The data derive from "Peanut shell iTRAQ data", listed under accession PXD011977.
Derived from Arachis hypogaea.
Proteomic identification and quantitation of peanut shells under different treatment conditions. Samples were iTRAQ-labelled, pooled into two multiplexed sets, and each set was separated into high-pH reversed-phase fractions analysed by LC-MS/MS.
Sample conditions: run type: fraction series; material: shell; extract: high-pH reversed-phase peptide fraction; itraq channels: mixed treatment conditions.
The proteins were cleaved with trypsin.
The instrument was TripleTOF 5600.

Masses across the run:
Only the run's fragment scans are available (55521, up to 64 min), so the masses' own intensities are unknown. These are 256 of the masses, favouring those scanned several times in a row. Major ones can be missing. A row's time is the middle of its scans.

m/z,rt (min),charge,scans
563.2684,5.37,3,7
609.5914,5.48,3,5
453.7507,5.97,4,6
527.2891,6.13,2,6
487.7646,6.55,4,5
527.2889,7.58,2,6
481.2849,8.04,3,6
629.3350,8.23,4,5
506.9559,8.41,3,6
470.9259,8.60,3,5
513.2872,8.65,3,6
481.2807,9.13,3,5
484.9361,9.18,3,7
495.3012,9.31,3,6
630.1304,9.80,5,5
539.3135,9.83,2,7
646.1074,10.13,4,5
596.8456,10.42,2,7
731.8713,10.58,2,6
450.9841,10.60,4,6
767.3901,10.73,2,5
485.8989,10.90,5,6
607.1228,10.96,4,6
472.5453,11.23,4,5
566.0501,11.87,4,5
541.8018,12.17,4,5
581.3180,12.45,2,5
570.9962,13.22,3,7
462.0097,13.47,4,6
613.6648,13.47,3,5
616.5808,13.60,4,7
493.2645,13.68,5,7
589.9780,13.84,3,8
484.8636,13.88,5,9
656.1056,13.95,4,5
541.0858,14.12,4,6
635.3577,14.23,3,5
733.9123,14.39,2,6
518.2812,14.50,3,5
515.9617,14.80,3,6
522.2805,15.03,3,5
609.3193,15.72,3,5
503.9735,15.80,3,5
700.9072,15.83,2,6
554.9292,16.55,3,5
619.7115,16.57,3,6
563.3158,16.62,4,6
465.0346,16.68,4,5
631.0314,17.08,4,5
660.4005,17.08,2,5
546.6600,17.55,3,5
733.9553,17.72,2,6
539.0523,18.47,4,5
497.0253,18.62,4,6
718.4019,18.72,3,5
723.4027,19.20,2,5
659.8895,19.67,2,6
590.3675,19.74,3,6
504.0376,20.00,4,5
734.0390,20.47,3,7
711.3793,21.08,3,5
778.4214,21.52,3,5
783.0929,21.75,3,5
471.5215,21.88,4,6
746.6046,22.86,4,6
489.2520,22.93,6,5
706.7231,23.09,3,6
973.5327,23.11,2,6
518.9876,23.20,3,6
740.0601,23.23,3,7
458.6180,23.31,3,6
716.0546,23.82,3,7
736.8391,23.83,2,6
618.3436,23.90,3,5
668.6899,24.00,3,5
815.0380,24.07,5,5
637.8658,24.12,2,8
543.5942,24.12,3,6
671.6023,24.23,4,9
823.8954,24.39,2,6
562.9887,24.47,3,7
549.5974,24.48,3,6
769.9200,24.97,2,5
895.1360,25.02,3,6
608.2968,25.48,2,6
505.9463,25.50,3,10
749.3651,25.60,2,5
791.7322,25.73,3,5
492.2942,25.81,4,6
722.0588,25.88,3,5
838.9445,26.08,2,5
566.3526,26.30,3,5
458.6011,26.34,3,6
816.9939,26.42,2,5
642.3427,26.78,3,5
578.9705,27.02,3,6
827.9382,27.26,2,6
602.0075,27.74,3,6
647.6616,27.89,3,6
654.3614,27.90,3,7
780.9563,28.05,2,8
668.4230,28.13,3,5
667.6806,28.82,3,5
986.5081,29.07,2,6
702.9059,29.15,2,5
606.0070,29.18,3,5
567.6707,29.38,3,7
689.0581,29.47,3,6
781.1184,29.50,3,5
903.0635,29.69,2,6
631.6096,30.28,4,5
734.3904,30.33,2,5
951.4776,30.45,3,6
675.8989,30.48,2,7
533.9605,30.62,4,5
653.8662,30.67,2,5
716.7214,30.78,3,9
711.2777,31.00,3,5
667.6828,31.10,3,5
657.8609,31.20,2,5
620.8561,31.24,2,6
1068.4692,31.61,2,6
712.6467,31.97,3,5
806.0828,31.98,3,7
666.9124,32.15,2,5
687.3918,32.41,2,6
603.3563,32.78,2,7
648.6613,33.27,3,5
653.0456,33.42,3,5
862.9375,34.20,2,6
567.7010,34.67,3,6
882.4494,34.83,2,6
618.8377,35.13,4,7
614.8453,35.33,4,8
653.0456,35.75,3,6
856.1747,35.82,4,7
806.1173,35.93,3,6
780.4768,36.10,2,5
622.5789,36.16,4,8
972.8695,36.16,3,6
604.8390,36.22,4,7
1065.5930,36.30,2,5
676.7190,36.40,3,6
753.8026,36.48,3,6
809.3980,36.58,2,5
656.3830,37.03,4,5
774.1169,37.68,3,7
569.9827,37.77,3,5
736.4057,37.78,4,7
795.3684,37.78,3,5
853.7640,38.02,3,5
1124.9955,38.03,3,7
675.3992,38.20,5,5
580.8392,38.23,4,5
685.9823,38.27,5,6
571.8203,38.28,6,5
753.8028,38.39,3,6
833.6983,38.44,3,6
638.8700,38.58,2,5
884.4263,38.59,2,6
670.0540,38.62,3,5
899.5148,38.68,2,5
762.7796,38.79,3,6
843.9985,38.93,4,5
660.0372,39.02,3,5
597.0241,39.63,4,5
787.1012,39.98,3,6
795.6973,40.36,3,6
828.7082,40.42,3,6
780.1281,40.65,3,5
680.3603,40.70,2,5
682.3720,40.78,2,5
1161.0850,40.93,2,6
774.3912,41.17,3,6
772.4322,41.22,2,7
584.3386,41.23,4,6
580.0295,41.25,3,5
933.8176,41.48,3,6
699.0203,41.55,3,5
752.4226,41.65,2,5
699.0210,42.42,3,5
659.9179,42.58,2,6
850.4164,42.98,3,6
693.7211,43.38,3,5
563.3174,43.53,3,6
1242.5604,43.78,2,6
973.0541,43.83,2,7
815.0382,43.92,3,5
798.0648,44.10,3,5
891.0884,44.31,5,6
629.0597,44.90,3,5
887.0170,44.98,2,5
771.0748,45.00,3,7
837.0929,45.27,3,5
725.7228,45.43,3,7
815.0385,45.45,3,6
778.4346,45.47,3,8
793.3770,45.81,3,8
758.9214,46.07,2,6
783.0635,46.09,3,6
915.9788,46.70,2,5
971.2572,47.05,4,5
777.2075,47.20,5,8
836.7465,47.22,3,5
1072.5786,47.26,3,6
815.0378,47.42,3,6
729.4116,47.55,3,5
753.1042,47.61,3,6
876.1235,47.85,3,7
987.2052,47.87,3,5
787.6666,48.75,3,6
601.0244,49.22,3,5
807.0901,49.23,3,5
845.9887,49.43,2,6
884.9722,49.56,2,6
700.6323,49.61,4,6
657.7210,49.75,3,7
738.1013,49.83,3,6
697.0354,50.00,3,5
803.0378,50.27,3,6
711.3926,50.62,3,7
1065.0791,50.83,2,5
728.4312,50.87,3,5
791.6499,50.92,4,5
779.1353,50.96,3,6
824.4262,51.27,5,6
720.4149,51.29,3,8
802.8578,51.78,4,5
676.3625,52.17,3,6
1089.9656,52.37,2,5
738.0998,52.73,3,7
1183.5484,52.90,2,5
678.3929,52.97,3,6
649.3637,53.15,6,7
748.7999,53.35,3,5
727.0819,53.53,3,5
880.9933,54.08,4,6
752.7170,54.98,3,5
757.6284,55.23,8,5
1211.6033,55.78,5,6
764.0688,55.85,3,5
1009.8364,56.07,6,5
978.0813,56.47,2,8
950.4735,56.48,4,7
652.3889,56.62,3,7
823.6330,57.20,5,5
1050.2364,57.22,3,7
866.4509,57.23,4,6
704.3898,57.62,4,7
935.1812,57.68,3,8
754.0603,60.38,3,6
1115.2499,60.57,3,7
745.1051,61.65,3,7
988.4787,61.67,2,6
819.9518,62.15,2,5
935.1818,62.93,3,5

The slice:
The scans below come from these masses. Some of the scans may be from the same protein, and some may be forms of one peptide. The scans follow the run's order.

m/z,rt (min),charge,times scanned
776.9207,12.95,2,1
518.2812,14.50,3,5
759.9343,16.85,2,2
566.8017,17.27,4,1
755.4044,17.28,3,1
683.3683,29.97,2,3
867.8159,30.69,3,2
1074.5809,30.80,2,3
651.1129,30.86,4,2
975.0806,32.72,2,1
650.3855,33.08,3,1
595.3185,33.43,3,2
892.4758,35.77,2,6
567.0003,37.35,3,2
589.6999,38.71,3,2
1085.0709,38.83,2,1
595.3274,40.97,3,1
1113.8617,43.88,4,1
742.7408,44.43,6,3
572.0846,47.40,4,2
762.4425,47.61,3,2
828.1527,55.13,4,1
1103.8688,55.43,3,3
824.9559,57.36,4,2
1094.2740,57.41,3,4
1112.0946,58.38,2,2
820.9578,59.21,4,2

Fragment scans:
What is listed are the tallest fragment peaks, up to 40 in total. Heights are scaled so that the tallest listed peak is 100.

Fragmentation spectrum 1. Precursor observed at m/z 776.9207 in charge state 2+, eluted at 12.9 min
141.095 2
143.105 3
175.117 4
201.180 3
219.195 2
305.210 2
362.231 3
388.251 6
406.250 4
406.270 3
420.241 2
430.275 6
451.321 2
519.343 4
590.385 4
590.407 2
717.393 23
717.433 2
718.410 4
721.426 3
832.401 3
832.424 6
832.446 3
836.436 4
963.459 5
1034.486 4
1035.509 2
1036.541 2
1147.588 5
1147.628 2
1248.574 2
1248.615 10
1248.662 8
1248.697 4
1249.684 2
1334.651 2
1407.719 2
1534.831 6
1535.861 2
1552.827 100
Proposed peptide: (itraq8)-TIAMDGTEGVVR
ID confidence: confident
Peak assignments: 175.117 is y(1)+; 430.275 is y(4)+; 519.343 is b(2)+; 590.385 is b(3)+; 717.393 is y(7)+; 721.426 is b(4)+; 832.424 is y(8)+; 836.436 is b(5)+; 963.459 is y(9)+; 1034.486 is y(10)+; 1147.588 is y(11)+; 1552.827 is p+

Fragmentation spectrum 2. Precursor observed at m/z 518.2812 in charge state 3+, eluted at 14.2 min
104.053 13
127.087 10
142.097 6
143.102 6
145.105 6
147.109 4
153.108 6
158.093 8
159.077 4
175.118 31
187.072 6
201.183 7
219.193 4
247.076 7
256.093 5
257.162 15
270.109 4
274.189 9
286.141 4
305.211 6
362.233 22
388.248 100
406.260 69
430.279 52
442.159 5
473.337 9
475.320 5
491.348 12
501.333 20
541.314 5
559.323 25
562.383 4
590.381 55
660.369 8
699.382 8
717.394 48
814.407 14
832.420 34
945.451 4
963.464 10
The same neutral mass as scan 1, in a different charge state. Recurring here: scan 1's b(3)+, y(1)+, y(4)+, y(7)+, y(8)+ and y(9)+.
Proposed peptide: (itraq8)-TIAMDGTEGVVR
ID confidence: confident
Peak assignments: 104.053 is imm. M; 158.093 is y(1)-NH3+; 159.077 is int GT; 175.118 is y(1)+; 187.072 is int EG; 247.076 is int MD; 257.162 is y(2)-NH3+; 274.189 is y(2)+; 286.141 is int EGV; 305.211 is intact tag; 406.260 is b(1)+; 430.279 is y(4)+; 491.348 is a(2)+; 501.333 is b(2)-H2O+; 541.314 is y(5)-H2O+; 559.323 is y(5)+; 562.383 is a(3)+; 590.381 is b(3)+; 660.369 is y(6)+; 699.382 is y(7)-H2O+; 717.394 is y(7)+; 814.407 is y(8)-H2O+; 832.420 is y(8)+; 945.451 is y(9)-H2O+; 963.464 is y(9)+

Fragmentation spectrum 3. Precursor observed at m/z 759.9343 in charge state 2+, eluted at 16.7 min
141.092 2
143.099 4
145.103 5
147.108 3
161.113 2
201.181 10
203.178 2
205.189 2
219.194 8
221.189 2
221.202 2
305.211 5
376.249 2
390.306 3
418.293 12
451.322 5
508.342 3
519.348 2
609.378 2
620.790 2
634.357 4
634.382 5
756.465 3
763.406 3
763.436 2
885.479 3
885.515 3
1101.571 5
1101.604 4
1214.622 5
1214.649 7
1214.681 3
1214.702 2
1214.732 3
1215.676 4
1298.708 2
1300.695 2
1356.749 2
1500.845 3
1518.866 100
Proposed peptide: (itraq8)-ITDEFTGK(itraq8)
ID confidence: confident
Peak assignments: 390.306 is a(1)+; 418.293 is b(1)+; 451.322 is y(1)+; 508.342 is y(2)+; 519.348 is b(2)+; 609.378 is y(3)+; 634.382 is b(3)+; 756.465 is y(4)+; 763.406 is b(4)+; 885.515 is y(5)+; 1101.571 is y(7)+; 1518.866 is p+

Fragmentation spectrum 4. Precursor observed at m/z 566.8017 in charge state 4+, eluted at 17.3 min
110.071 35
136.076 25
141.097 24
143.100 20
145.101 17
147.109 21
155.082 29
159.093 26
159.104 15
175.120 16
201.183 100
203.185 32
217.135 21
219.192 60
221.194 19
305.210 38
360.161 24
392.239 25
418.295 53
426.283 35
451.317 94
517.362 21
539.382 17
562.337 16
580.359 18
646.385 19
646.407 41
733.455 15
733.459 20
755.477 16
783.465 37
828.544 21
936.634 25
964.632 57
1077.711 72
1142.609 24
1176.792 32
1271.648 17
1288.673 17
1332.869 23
Proposed peptide: (itraq8)-LVEHPFDEQPGMEK(itraq8)
ID confidence: confident
Peak assignments: 110.071 is imm. H; 305.210 is intact tag; 392.239 is b(4)++; 418.295 is b(1)+; 451.317 is y(1)+; 517.362 is b(2)+; 580.359 is y(2)+; 646.407 is b(3)+; 783.465 is b(4)+; 1142.609 is b(7)+; 1271.648 is b(8)+

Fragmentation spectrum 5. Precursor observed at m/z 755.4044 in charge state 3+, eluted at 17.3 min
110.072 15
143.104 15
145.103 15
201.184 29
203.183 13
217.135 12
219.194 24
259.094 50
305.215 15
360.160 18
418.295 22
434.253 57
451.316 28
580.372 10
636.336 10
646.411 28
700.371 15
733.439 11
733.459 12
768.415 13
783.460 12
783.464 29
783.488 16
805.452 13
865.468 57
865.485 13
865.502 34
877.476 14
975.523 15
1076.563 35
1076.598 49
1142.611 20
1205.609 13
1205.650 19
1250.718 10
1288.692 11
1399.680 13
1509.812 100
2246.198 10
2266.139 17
Same neutral mass as scan 4, in a different charge state and at about the same time. The peaks in common include scan 4's b(1)+, b(3)+, b(4)+, b(7)+, y(1)+ and y(2)+.
Proposed peptide: (itraq8)-LVEHPFDEQPGMEK(itraq8)
ID confidence: confident
Peak assignments: 110.072 is imm. H; 418.295 is b(1)+; 451.316 is y(1)+; 580.372 is y(2)+; 636.336 is b(8)++; 646.411 is b(3)+; 700.371 is b(9)++; 768.415 is y(4)+; 783.464 is b(4)+; 865.468 is y(5)+; 975.523 is y(6)-H2O+; 1142.611 is b(7)+

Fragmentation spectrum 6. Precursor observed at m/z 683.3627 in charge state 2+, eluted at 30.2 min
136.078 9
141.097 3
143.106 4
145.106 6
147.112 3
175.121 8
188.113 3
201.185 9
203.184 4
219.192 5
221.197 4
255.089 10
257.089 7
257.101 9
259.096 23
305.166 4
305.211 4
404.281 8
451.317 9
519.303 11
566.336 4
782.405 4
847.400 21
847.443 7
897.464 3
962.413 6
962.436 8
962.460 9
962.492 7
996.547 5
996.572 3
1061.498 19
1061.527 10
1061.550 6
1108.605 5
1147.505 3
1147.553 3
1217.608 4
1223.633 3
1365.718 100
Proposed peptide: (itraq8)-VDYTNFFR
ID confidence: likely
Peak assignments: 136.078 is imm. Y; 175.121 is y(1)+; 305.166 is y(2)-NH3+; 305.211 is intact tag; 404.281 is b(1)+; 519.303 is b(2)+; 847.400 is y(6)+; 897.464 is b(5)+; 962.436 is y(7)+; 1365.718 is p+

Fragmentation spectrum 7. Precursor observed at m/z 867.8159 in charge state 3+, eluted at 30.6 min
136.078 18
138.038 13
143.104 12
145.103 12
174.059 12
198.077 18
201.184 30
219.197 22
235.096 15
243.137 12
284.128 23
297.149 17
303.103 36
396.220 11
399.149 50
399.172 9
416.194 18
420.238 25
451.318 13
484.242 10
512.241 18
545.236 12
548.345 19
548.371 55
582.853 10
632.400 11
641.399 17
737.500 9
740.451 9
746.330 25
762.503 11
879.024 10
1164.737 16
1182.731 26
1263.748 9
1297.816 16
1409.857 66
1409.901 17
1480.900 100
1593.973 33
Proposed peptide: (itraq8)-K(itraq8)GSITSVQAIYVPADDLTD
ID confidence: confident
Peak assignments: 136.078 is imm. Y; 235.096 is y(2)+; 399.149 is int PADD; 548.345 is b(5)++; 582.853 is b(6)-H2O++; 632.400 is b(7)-H2O++; 641.399 is b(7)++; 737.500 is b(1)+; 746.330 is y(7)+; 879.024 is b(11)++; 1164.737 is b(6)-H2O+; 1182.731 is b(6)+; 1409.857 is b(8)+; 1480.900 is b(9)+; 1593.973 is b(10)+

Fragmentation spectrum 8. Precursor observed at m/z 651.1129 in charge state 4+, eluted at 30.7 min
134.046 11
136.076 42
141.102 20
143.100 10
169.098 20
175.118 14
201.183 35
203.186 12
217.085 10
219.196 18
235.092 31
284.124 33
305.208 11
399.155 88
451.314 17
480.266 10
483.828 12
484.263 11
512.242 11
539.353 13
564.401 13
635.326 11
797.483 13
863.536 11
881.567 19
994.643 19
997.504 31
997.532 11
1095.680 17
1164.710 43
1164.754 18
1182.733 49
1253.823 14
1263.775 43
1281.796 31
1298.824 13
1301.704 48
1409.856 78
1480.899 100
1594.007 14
Same neutral mass as scan 7, in a different charge state and at about the same time. The peaks in common include that scan's b(6)+, b(8)+, b(9)+, b(10)+ and y(2)+.
Proposed peptide: (itraq8)-K(itraq8)GSITSVQAIYVPADDLTD
ID confidence: confident
Peak assignments: 134.046 is y(1)+; 136.076 is imm. Y; 141.102 is int PA-CO; 169.098 is int PA; 217.085 is y(2)-H2O+; 235.092 is y(2)+; 284.124 is int PAD; 539.353 is b(5)-H2O++; 797.483 is b(10)++; 881.567 is b(3)+; 994.643 is b(4)+; 1095.680 is b(5)+; 1164.710 is b(6)-H2O+; 1182.733 is b(6)+; 1263.775 is b(7)-H2O+; 1281.796 is b(7)+; 1409.856 is b(8)+; 1480.899 is b(9)+; 1594.007 is b(10)+

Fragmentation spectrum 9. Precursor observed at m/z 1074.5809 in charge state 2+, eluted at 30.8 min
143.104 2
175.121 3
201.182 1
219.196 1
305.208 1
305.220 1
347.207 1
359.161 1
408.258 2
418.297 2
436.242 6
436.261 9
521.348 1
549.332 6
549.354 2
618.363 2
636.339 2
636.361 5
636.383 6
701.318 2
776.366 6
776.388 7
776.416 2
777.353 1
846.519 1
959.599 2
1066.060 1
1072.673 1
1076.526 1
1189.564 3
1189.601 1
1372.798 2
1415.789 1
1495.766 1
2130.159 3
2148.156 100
Proposed peptide: (itraq8)-MLSPLILGQDHYETAR
ID confidence: confident
Peak assignments: 175.121 is y(1)+; 347.207 is y(3)+; 408.258 is a(1)+; 436.261 is b(1)+; 521.348 is a(2)+; 549.332 is b(2)+; 618.363 is b(3)-H2O+; 636.361 is b(3)+; 776.366 is y(6)+; 846.519 is b(5)+; 959.599 is b(6)+; 1066.060 is p-NH3++; 1072.673 is b(7)+; 1189.564 is y(10)+; 1372.798 is b(10)+; 1495.766 is y(13)-NH3+; 2148.156 is p+

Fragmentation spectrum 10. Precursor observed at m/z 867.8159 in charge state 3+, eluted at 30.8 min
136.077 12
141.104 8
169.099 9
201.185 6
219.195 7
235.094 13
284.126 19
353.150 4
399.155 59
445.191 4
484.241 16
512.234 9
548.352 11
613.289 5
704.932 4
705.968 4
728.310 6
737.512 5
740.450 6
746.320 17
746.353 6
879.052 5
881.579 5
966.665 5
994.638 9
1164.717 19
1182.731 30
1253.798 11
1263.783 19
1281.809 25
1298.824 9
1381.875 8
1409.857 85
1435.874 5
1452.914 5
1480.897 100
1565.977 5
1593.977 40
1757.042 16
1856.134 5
The same precursor as scan 7 and at about the same time. The peaks in common include scan 7's b(1)+, b(5)++, b(6)+, b(8)+, b(9)+, b(10)+, y(2)+ and y(7)+.
Proposed peptide: (itraq8)-K(itraq8)GSITSVQAIYVPADDLTD
ID confidence: confident
Peak assignments: 136.077 is imm. Y; 141.104 is int PA-CO; 169.099 is int PA; 235.094 is y(2)+; 284.126 is int PAD; 445.191 is y(4)-H2O+; 512.234 is int PADDL; 548.352 is b(5)++; 728.310 is y(7)-H2O+; 737.512 is b(1)+; 746.320 is y(7)+; 1164.717 is b(6)-H2O+; 1182.731 is b(6)+; 1253.798 is a(7)+; 1263.783 is b(7)-H2O+; 1281.809 is b(7)+; 1409.857 is b(8)+; 1480.897 is b(9)+; 1565.977 is a(10)+; 1593.977 is b(10)+; 1757.042 is b(11)+

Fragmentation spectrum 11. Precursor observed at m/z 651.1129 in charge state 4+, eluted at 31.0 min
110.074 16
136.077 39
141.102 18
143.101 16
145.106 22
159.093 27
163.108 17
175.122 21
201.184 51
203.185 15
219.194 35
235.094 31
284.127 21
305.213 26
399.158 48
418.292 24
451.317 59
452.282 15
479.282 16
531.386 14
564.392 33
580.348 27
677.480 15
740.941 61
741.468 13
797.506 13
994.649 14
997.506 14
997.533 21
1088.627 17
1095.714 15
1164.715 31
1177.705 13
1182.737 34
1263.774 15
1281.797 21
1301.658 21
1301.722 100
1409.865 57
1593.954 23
The same precursor as scan 8 and at about the same time. Recurring here: scan 8's b(4)+, b(6)+, b(7)+, b(8)+ and y(2)+.
Proposed peptide: (itraq8)-K(itraq8)GSITSVQAIYVPADDLTD
ID confidence: probable
Peak assignments: 136.077 is imm. Y; 235.094 is y(2)+; 284.127 is int PAD; 305.213 is intact tag; 740.941 is b(9)++; 797.506 is b(10)++; 994.649 is b(4)+; 1095.714 is b(5)+; 1164.715 is b(6)-H2O+; 1182.737 is b(6)+; 1263.774 is b(7)-H2O+; 1281.797 is b(7)+; 1409.865 is b(8)+; 1593.954 is b(10)+

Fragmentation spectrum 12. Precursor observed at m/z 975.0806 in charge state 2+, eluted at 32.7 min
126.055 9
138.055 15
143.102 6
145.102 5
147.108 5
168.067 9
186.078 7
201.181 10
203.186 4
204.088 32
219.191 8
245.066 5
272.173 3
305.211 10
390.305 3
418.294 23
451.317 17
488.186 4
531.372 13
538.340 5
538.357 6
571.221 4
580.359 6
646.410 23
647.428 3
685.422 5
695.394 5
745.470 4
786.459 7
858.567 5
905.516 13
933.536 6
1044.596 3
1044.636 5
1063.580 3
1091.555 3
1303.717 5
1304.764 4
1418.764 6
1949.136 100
Proposed peptide: (itraq8)-IIN(deam)VIGEPIDEK(itraq8)
ID confidence: confident
Peak assignments: 305.211 is intact tag; 390.305 is a(1)+; 418.294 is b(1)+; 451.317 is y(1)+; 531.372 is b(2)+; 580.359 is y(2)+; 646.410 is b(3)+; 695.394 is y(3)+; 745.470 is b(4)+; 858.567 is b(5)+; 905.516 is y(5)+; 1044.636 is b(7)+; 1303.717 is y(9)+; 1418.764 is y(10)+; 1949.136 is p+

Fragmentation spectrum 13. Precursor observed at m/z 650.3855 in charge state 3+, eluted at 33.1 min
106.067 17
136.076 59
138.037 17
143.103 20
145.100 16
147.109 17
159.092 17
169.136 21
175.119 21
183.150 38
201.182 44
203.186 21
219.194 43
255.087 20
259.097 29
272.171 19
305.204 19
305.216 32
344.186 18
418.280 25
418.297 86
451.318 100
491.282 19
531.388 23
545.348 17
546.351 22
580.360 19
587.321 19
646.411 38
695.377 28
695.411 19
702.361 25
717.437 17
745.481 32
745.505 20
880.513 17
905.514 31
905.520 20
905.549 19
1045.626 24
The same neutral mass as scan 12, in a different charge state and at about the same time. Recurring here: scan 12's b(1)+, b(3)+, b(4)+, y(1)+, y(2)+, y(3)+ and y(5)+.
Proposed peptide: (itraq8)-IIN(deam)VIGEPIDEK(itraq8)
ID confidence: confident
Peak assignments: 418.297 is b(1)+; 451.318 is y(1)+; 531.388 is b(2)+; 580.360 is y(2)+; 646.411 is b(3)+; 695.377 is y(3)+; 745.481 is b(4)+; 905.520 is y(5)+

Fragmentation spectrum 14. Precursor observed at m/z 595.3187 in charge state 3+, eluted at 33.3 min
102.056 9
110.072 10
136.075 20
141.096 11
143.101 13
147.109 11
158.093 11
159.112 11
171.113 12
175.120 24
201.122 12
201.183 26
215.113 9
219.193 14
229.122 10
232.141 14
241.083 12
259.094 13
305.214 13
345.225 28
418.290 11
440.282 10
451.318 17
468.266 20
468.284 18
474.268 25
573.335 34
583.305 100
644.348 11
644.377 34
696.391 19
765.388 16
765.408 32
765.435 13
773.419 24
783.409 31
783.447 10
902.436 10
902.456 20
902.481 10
Proposed peptide: (itraq8)-YDLSVEEAVELGR
ID confidence: confident
Peak assignments: 102.056 is imm. E; 136.075 is imm. Y; 158.093 is y(1)-NH3+; 171.113 is int AV; 175.120 is y(1)+; 215.113 is y(2)-NH3+; 229.122 is y(4)-NH3++; 232.141 is y(2)+; 241.083 is int EE-H2O; 259.094 is int EE; 305.214 is intact tag; 345.225 is y(3)+; 440.282 is a(1)+; 468.284 is b(1)+; 474.268 is y(4)+; 573.335 is y(5)+; 583.305 is b(2)+; 644.377 is y(6)+; 696.391 is b(3)+; 765.408 is b(4)-H2O+; 773.419 is y(7)+; 902.456 is y(8)+

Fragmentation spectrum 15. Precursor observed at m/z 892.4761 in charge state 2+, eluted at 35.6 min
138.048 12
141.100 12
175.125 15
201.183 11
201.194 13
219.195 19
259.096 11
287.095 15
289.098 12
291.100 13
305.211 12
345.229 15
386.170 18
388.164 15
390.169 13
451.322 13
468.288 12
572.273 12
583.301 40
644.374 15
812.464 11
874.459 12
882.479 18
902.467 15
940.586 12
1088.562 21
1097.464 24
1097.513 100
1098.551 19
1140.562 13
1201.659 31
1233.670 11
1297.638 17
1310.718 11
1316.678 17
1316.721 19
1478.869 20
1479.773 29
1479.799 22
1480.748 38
Same neutral mass as scan 14, in a different charge state, but 2 min later. Shared peaks include scan 14's b(2)+, y(3)+, y(6)+ and y(8)+.
Proposed peptide: (itraq8)-YDLSVEEAVELGR
ID confidence: confident
Peak assignments: 305.211 is intact tag; 345.229 is y(3)+; 583.301 is b(2)+; 644.374 is y(6)+; 882.479 is b(5)+; 902.467 is y(8)+; 1088.562 is y(10)+; 1140.562 is b(7)+; 1201.659 is y(11)+; 1316.678 is y(12)+

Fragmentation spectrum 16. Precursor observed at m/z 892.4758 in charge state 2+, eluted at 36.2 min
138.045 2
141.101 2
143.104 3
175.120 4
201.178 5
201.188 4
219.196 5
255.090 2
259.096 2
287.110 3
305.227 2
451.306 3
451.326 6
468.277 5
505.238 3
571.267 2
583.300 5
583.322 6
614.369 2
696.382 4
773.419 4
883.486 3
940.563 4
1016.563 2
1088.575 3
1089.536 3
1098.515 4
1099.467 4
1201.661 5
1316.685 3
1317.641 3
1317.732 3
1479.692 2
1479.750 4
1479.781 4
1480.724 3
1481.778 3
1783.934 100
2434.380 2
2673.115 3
Same precursor as scan 15. Shared peaks include scan 15's b(2)+, y(10)+, y(11)+ and y(12)+.
Proposed peptide: (itraq8)-YDLSVEEAVELGR
ID confidence: probable
Peak assignments: 175.120 is y(1)+; 468.277 is b(1)+; 583.300 is b(2)+; 696.382 is b(3)+; 773.419 is y(7)+; 1088.575 is y(10)+; 1201.661 is y(11)+; 1316.685 is y(12)+

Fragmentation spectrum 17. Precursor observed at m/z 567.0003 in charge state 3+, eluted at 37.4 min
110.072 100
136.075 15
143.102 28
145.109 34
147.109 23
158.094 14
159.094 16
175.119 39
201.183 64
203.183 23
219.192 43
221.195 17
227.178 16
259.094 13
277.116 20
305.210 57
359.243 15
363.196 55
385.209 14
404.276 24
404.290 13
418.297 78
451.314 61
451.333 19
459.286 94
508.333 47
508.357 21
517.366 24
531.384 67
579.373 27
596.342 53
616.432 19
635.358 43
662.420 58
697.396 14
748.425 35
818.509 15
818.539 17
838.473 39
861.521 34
Proposed peptide: (itraq8)-PGHELLLFEALR
ID confidence: confident
Peak assignments: 110.072 is imm. H; 158.094 is y(1)-NH3+; 175.119 is y(1)+; 305.210 is intact tag; 359.243 is y(3)+; 363.196 is b(4)++; 459.286 is b(2)+; 596.342 is b(3)+; 635.358 is y(5)+; 697.396 is b(10)-H2O++; 748.425 is y(6)+; 838.473 is b(5)+; 861.521 is y(7)+

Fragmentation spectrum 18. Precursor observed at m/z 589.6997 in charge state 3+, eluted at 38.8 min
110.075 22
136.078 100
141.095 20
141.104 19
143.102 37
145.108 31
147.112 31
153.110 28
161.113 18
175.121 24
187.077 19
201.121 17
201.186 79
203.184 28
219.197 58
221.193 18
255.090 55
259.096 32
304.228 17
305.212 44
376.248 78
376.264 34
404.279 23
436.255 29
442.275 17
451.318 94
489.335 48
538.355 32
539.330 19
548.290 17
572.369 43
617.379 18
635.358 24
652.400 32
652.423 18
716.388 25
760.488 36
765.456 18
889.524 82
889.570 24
Proposed peptide: (itraq8)-AITLGEILNSK(itraq8)
ID confidence: confident
Peak assignments: 305.212 is intact tag; 376.248 is b(1)+; 451.318 is y(1)+; 489.335 is b(2)+; 538.355 is y(2)+; 572.369 is b(3)-H2O+; 635.358 is y(3)-NH3+; 652.400 is y(3)+; 760.488 is b(5)+; 889.524 is b(6)+

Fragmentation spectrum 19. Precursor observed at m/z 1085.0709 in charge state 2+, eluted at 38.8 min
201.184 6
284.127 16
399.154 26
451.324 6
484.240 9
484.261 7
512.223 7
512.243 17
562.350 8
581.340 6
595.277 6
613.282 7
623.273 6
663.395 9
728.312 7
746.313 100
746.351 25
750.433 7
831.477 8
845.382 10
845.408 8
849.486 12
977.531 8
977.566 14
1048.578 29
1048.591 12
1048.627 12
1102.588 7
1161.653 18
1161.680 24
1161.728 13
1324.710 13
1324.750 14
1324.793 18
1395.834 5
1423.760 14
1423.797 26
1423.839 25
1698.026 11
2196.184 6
Relative to scan 8, this peptide measures about 432.30 Da lighter. Shifted by that mass: that scan's b(4)+ to 562.350 (b(3)+ here), b(5)+ to 663.395 (b(4)+ here), b(6)+ to 750.433 (b(5)+ here), b(7)+ to 849.486 (b(6)+ here), b(8)+ to 977.566 (b(7)+ here).
Proposed peptide: (itraq8)-GSITSVQAIYVPADDLTD
ID confidence: confident
Peak assignments: 562.350 is b(3)+; 613.282 is int PADDLT; 663.395 is b(4)+; 728.312 is y(7)-H2O+; 746.313 is y(7)+; 750.433 is b(5)+; 831.477 is b(6)-H2O+; 845.382 is y(8)+; 849.486 is b(6)+; 977.566 is b(7)+; 1048.591 is b(8)+; 1161.680 is b(9)+; 1324.750 is b(10)+; 1423.797 is b(11)+

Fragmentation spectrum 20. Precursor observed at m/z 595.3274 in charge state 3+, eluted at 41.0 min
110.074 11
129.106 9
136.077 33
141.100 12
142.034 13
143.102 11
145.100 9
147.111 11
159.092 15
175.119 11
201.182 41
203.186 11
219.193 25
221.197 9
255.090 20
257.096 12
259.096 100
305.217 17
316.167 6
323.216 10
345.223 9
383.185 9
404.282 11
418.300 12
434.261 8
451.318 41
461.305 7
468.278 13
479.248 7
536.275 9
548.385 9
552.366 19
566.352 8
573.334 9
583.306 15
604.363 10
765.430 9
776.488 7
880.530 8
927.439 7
Same neutral mass as scan 16, at another charge, but 5 min later. Shared peaks include that scan's b(1)+, b(2)+ and y(1)+.
Proposed peptide: (itraq8)-YDLSVEEAVELGR
ID confidence: probable
Peak assignments: 136.077 is imm. Y; 175.119 is y(1)+; 345.223 is y(3)+; 468.278 is b(1)+; 573.334 is y(5)+; 583.306 is b(2)+

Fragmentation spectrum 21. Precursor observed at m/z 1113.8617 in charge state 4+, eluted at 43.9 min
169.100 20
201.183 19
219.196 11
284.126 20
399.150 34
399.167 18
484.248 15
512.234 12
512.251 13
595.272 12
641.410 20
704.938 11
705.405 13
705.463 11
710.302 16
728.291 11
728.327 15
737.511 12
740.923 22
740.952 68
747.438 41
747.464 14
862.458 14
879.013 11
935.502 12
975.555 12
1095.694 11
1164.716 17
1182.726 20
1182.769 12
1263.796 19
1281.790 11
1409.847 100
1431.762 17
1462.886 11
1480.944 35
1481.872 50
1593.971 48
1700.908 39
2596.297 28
Proposed peptide: (itraq8)-K(itraq8)GSITSVQAIYVPADDLTDPAPATTFAHLDATTVLSR as its M+1 isotope
ID confidence: probable
Peak assignments: 399.150 is int PADD; 512.234 is int PADDL; 641.410 is b(7)++; 737.511 is b(1)+; 740.952 is b(9)++; 747.438 is y(7)+; 862.458 is y(8)+; 879.013 is b(11)++; 975.555 is y(9)+; 1095.694 is b(5)+; 1164.716 is b(6)-H2O+; 1182.726 is b(6)+; 1263.796 is b(7)-H2O+; 1281.790 is b(7)+; 1409.847 is b(8)+; 1431.762 is y(13)+; 1462.886 is b(9)-H2O+; 1593.971 is b(10)+; 1700.908 is y(16)+; 2596.297 is y(25)+

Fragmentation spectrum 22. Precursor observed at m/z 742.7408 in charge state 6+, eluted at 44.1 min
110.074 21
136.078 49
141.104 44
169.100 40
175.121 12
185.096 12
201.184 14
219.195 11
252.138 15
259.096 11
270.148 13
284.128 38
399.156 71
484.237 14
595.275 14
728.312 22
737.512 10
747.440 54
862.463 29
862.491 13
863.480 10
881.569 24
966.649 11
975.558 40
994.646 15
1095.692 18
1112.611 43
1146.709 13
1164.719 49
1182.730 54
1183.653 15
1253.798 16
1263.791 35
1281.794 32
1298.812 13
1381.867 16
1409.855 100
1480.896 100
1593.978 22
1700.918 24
Against scan 7, the neutral mass is about 1849.98 Da heavier. Shared peaks include that scan's b(1)+, b(6)+, b(8)+, b(9)+ and b(10)+.
Proposed peptide: (itraq8)-K(itraq8)GSITSVQAIYVPADDLTDPAPATTFAHLDATTVLSR
ID confidence: probable
Peak assignments: 110.074 is imm. H; 136.078 is imm. Y; 175.121 is y(1)+; 737.512 is b(1)+; 747.440 is y(7)+; 862.463 is y(8)+; 881.569 is b(3)+; 966.649 is a(4)+; 975.558 is y(9)+; 994.646 is b(4)+; 1095.692 is b(5)+; 1112.611 is y(10)+; 1164.719 is b(6)-H2O+; 1182.730 is b(6)+; 1183.653 is y(11)+; 1253.798 is a(7)+; 1263.791 is b(7)-H2O+; 1281.794 is b(7)+; 1381.867 is a(8)+; 1409.855 is b(8)+; 1480.896 is b(9)+; 1593.978 is b(10)+; 1700.918 is y(16)+

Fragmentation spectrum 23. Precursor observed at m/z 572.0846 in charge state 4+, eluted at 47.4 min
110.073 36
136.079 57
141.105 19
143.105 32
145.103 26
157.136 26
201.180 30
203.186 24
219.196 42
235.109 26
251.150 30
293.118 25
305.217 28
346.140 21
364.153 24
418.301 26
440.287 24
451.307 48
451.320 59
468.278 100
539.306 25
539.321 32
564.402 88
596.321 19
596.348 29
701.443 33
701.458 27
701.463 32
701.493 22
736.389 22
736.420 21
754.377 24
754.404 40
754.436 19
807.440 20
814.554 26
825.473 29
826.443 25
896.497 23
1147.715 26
Proposed peptide: (itraq8)-YAGTGAAIEYAVLHLK(itraq8)
ID confidence: confident
Peak assignments: 110.073 is imm. H; 346.140 is int EYA-H2O; 364.153 is int EYA; 440.287 is a(1)+; 451.320 is y(1)+; 468.278 is b(1)+; 539.306 is b(2)+; 564.402 is y(2)+; 701.463 is y(3)+; 736.389 is b(5)-H2O+; 754.404 is b(5)+; 807.440 is b(6)-H2O+; 814.554 is y(4)+; 1147.715 is y(7)+

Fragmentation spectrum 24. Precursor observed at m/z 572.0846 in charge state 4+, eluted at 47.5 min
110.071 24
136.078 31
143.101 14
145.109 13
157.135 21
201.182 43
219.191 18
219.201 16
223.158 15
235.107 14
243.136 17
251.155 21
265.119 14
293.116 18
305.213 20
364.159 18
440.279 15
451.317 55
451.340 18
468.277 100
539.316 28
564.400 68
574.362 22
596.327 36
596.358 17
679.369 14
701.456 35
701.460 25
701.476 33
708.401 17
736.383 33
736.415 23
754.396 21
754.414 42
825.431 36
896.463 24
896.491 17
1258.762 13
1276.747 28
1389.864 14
Same precursor as scan 23 and at about the same time. Shared peaks include scan 23's b(1)+, b(2)+, b(5)+, y(1)+, y(2)+ and y(3)+.
Proposed peptide: (itraq8)-YAGTGAAIEYAVLHLK(itraq8)
ID confidence: confident
Peak assignments: 110.071 is imm. H; 136.078 is imm. Y; 235.107 is int YA; 243.136 is int IE; 305.213 is y(5)+++; 440.279 is a(1)+; 451.317 is y(1)+; 468.277 is b(1)+; 539.316 is b(2)+; 564.400 is y(2)+; 574.362 is y(7)++; 596.327 is b(3)+; 679.369 is b(4)-H2O+; 701.460 is y(3)+; 736.383 is b(5)-H2O+; 754.396 is b(5)+; 825.431 is b(6)+; 896.491 is b(7)+; 1258.762 is y(8)-H2O+; 1276.747 is y(8)+; 1389.864 is y(9)+

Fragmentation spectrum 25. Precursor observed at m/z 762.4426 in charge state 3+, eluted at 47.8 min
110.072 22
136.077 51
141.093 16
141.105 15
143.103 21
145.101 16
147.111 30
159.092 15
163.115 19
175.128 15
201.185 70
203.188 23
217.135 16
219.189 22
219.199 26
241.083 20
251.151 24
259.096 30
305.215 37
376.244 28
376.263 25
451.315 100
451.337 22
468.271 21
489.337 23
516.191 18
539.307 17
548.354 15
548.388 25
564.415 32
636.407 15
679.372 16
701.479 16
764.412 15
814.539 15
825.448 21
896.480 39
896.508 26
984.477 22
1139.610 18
Same neutral mass as scan 23, in a different charge state and at about the same time. Shared peaks include that scan's b(1)+, b(2)+, y(1)+ and y(4)+.
Proposed peptide: (itraq8)-YAGTGAAIEYAVLHLK(itraq8)
ID confidence: probable
Peak assignments: 110.072 is imm. H; 136.077 is imm. Y; 451.315 is y(1)+; 468.271 is b(1)+; 539.307 is b(2)+; 679.372 is b(4)-H2O+; 814.539 is y(4)+; 825.448 is b(6)+; 896.480 is b(7)+

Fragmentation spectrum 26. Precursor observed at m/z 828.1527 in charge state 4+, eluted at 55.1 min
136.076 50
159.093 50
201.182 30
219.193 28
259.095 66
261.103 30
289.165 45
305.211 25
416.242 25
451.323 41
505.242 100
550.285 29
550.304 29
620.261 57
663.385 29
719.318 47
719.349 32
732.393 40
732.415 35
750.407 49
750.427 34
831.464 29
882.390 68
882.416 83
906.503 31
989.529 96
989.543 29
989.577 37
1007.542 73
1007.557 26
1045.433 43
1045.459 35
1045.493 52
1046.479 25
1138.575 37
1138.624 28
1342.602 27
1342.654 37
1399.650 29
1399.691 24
Proposed peptide: (itraq8)-GMGLSVGTMIAGWDETGPSLYYVDSEGGR
ID confidence: confident
Peak assignments: 136.076 is imm. Y; 159.093 is imm. W; 289.165 is y(3)+; 305.211 is intact tag; 505.242 is y(5)+; 550.304 is b(3)+; 620.261 is y(6)+; 663.385 is b(4)+; 719.318 is y(7)+; 732.393 is b(5)-H2O+; 750.407 is b(5)+; 831.464 is b(6)-H2O+; 882.390 is y(8)+; 906.503 is b(7)+; 989.543 is b(8)-H2O+; 1007.557 is b(8)+; 1045.459 is y(9)+; 1138.575 is b(9)+; 1342.602 is y(12)+; 1399.650 is y(13)+

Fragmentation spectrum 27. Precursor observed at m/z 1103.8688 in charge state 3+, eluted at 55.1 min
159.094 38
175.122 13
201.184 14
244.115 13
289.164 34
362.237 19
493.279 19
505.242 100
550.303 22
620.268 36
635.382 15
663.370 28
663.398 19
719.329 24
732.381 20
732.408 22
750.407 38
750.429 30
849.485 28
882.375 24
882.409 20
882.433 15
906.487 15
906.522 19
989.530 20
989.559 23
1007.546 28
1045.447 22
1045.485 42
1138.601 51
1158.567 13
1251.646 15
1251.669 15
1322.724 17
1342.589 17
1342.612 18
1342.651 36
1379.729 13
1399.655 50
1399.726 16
Same neutral mass as scan 26, in a different charge state and at about the same time. Recurring here: that scan's y(3)+, y(5)+, y(6)+, y(7)+, y(8)+, y(9)+, y(12)+ and y(13)+.
Proposed peptide: (itraq8)-GMGLSVGTMIAGWDETGPSLYYVDSEGGR
ID confidence: confident
Peak assignments: 159.094 is imm. W; 175.122 is y(1)+; 244.115 is y(5)-H2O++; 289.164 is y(3)+; 362.237 is b(1)+; 493.279 is b(2)+; 505.242 is y(5)+; 550.303 is b(3)+; 620.268 is y(6)+; 663.370 is b(4)+; 719.329 is y(7)+; 732.408 is b(5)-H2O+; 750.407 is b(5)+; 849.485 is b(6)+; 882.409 is y(8)+; 906.487 is b(7)+; 989.530 is b(8)-H2O+; 1007.546 is b(8)+; 1045.447 is y(9)+; 1138.601 is b(9)+; 1251.669 is b(10)+; 1322.724 is b(11)+; 1342.612 is y(12)+; 1379.729 is b(12)+; 1399.655 is y(13)+

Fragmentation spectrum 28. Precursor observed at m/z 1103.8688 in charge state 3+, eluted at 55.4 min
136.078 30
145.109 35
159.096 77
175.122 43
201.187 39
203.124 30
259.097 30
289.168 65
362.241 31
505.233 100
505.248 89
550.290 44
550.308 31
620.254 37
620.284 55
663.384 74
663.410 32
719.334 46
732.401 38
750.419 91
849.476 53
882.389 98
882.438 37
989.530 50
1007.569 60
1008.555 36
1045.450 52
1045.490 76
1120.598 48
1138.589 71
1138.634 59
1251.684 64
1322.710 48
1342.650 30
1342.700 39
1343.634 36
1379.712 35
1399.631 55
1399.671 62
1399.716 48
Same precursor as scan 27 and at about the same time. Recurring here: scan 27's b(12)+, y(1)+, y(5)+, y(6)+, y(7)+, y(8)+, y(9)+ and y(13)+.
Proposed peptide: (itraq8)-GMGLSVGTMIAGWDETGPSLYYVDSEGGR
ID confidence: confident
Peak assignments: 136.078 is imm. Y; 175.122 is y(1)+; 362.241 is b(1)+; 505.233 is y(5)+; 550.290 is b(3)+; 620.254 is y(6)+; 663.384 is b(4)+; 719.334 is y(7)+; 732.401 is b(5)-H2O+; 750.419 is b(5)+; 849.476 is b(6)+; 882.389 is y(8)+; 989.530 is b(8)-H2O+; 1007.569 is b(8)+; 1045.450 is y(9)+; 1120.598 is b(9)-H2O+; 1138.589 is b(9)+; 1251.684 is b(10)+; 1322.710 is b(11)+; 1342.650 is y(12)+; 1379.712 is b(12)+; 1399.631 is y(13)+

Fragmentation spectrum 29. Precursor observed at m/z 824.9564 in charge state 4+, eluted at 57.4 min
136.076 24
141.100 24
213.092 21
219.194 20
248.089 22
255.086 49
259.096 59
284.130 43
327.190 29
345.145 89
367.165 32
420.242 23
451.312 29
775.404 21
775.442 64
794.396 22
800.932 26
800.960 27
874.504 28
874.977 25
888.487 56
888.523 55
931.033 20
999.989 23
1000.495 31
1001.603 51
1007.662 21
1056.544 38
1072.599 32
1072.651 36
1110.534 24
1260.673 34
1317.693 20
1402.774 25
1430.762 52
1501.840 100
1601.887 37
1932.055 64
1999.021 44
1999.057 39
Proposed peptide: (itraq8)-NLQDIIAILGM(ox)DELSEDDK(itraq8)LTVAR
ID confidence: possible
Peak assignments: 775.442 is b(4)+; 888.523 is b(5)+; 999.989 is y(15)++; 1000.495 is y(15)++ isotope; 1001.603 is b(6)+; 1056.544 is y(16)++; 1072.651 is b(7)+; 1430.762 is y(23)-H2O++; 1999.021 is y(15)+

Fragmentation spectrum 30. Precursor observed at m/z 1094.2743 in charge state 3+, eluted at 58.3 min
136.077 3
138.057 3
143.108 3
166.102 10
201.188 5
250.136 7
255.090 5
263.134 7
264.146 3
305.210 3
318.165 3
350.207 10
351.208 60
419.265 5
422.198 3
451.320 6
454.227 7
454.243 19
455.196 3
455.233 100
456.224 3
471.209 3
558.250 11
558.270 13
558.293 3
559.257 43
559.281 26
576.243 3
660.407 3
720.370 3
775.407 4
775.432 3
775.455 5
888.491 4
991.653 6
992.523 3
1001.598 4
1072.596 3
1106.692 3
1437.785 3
Proposed peptide: (itraq8)-NLQDIIAILGMDELSEDDK(itraq8)LTVAR
ID confidence: probable
Peak assignments: 419.265 is b(1)+; 660.407 is b(3)+; 775.432 is b(4)+; 991.653 is y(6)+; 1001.598 is b(6)+; 1106.692 is y(7)+; 1437.785 is y(10)+

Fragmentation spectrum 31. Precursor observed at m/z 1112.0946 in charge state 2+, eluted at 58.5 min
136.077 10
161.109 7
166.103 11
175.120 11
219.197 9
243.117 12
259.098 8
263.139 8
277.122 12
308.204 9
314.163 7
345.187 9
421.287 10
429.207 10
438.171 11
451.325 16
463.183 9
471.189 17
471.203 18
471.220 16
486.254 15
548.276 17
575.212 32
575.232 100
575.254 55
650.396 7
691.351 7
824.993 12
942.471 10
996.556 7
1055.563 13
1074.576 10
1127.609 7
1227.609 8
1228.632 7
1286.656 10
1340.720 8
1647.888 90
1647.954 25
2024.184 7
Proposed peptide: FEEGLPPILTALEVLDHSSR
ID confidence: probable
Peak assignments: 175.120 is y(1)+; 277.122 is b(2)+; 463.183 is b(4)+; 942.471 is y(8)+; 996.556 is b(9)+; 1055.563 is y(9)+; 1227.609 is y(11)+; 1340.720 is y(12)+; 1647.888 is y(15)+

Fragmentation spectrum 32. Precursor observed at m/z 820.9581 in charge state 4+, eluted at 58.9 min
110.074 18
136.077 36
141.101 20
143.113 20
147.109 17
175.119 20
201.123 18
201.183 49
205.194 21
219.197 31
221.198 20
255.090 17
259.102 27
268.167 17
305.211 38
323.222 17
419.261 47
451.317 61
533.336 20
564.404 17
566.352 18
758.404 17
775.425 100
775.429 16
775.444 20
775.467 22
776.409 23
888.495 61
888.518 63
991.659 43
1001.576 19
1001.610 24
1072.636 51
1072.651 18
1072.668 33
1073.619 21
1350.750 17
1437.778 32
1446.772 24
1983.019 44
The same neutral mass as scan 30, at another charge. The peaks in common include scan 30's b(1)+, b(4)+, b(6)+, y(6)+ and y(10)+.
Proposed peptide: (itraq8)-NLQDIIAILGMDELSEDDK(itraq8)LTVAR
ID confidence: probable
Peak assignments: 175.119 is y(1)+; 305.211 is intact tag; 419.261 is b(1)+; 758.404 is b(4)-NH3+; 775.425 is b(4)+; 888.518 is b(5)+; 991.659 is y(6)+; 1001.610 is b(6)+; 1072.636 is b(7)+; 1350.750 is y(9)+; 1437.778 is y(10)+; 1983.019 is y(15)+

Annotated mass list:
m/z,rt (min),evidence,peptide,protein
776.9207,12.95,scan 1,(itraq8)-TIAMDGTEGVVR,ATP synthase subunit beta (A0A444XW75)
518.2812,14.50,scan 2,(itraq8)-TIAMDGTEGVVR,ATP synthase subunit beta (A0A444XW75)
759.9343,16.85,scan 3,(itraq8)-ITDEFTGK(itraq8),ATP synthase subunit beta (A0A444XW75)
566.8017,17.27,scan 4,(itraq8)-LVEHPFDEQPGMEK(itraq8),Selenoprotein O (A0A444XUR1)
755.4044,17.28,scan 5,(itraq8)-LVEHPFDEQPGMEK(itraq8),Selenoprotein O (A0A444XUR1)
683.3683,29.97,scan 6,(itraq8)-VDYTNFFR (uncertain),"Selenoprotein O (A0A444XUR1), if the peptide is right"
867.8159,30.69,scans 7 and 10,(itraq8)-K(itraq8)GSITSVQAIYVPADDLTD,ATP synthase subunit beta (A0A444XW75)
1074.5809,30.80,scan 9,(itraq8)-MLSPLILGQDHYETAR,ATP synthase subunit beta (A0A444XW75)
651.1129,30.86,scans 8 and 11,(itraq8)-K(itraq8)GSITSVQAIYVPADDLTD,ATP synthase subunit beta (A0A444XW75)
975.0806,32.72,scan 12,(itraq8)-IIN(deam)VIGEPIDEK(itraq8),ATP synthase subunit beta (A0A444XW75)
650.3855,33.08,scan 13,(itraq8)-IIN(deam)VIGEPIDEK(itraq8),ATP synthase subunit beta (A0A444XW75)
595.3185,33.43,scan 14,(itraq8)-YDLSVEEAVELGR,proteasome endopeptidase complex (A0A445C227)
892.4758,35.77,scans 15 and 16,(itraq8)-YDLSVEEAVELGR,proteasome endopeptidase complex (A0A445C227)
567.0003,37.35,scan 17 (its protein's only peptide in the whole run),(itraq8)-PGHELLLFEALR,pyruvate dehydrogenase (acetyl-transferring) (A0A444WWT9) (rests on one peptide)
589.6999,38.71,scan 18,(itraq8)-AITLGEILNSK(itraq8),Selenoprotein O (A0A444XUR1)
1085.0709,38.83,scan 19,(itraq8)-GSITSVQAIYVPADDLTD,ATP synthase subunit beta (A0A444XW75)
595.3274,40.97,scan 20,(itraq8)-YDLSVEEAVELGR,proteasome endopeptidase complex (A0A445C227)
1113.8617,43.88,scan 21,(itraq8)-K(itraq8)GSITSVQAIYVPADDLTDPAPATTFAHLDATTVLSR as its M+1 isotope,ATP synthase subunit beta (A0A444XW75)
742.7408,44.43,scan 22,(itraq8)-K(itraq8)GSITSVQAIYVPADDLTDPAPATTFAHLDATTVLSR,ATP synthase subunit beta (A0A444XW75)
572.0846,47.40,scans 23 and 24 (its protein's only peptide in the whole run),(itraq8)-YAGTGAAIEYAVLHLK(itraq8),Carbonic anhydrase (A0A444ZV68) (rests on one peptide)
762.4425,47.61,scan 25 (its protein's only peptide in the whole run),(itraq8)-YAGTGAAIEYAVLHLK(itraq8),Carbonic anhydrase (A0A444ZV68) (rests on one peptide)
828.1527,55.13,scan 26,(itraq8)-GMGLSVGTMIAGWDETGPSLYYVDSEGGR,proteasome endopeptidase complex (A0A445C227)
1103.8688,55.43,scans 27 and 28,(itraq8)-GMGLSVGTMIAGWDETGPSLYYVDSEGGR,proteasome endopeptidase complex (A0A445C227)
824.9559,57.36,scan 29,(itraq8)-NLQDIIAILGM(ox)DELSEDDK(itraq8)LTVAR (uncertain),"ATP synthase subunit beta (A0A444XW75), if the peptide is right"
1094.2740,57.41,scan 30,(itraq8)-NLQDIIAILGMDELSEDDK(itraq8)LTVAR,ATP synthase subunit beta (A0A444XW75)
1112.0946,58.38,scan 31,FEEGLPPILTALEVLDHSSR,ATP synthase subunit beta (A0A444XW75)
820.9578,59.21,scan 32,(itraq8)-NLQDIIAILGMDELSEDDK(itraq8)LTVAR,ATP synthase subunit beta (A0A444XW75)

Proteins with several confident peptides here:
- Scans 1, 2, 3, 7, 8, 9, 10, 11, 12, 13, 19, 21, 22, 30, 31 and 32: 9 peptides of ATP synthase subunit beta (Ahy_B09g099922, A0A444XW75). These scans cover residues 79-86, 104-123, 139-150, 173-184, 392-428, 448-463 and 474-497 of its 570 residues. Scan 29 may belong here too.
- Scans 4, 5 and 18: 2 peptides of Selenoprotein O (Ahy_B09g099457, A0A444XUR1). These scans cover residues 188-198 and 590-603 of its 624 residues. Scan 6 may belong here too.
- Scans 14, 15, 16, 20, 26, 27 and 28: 2 peptides of proteasome endopeptidase complex (Ahy_A08g041240, A0A445C227). These scans cover residues 969-997 and 1022-1034 of its 1094 residues.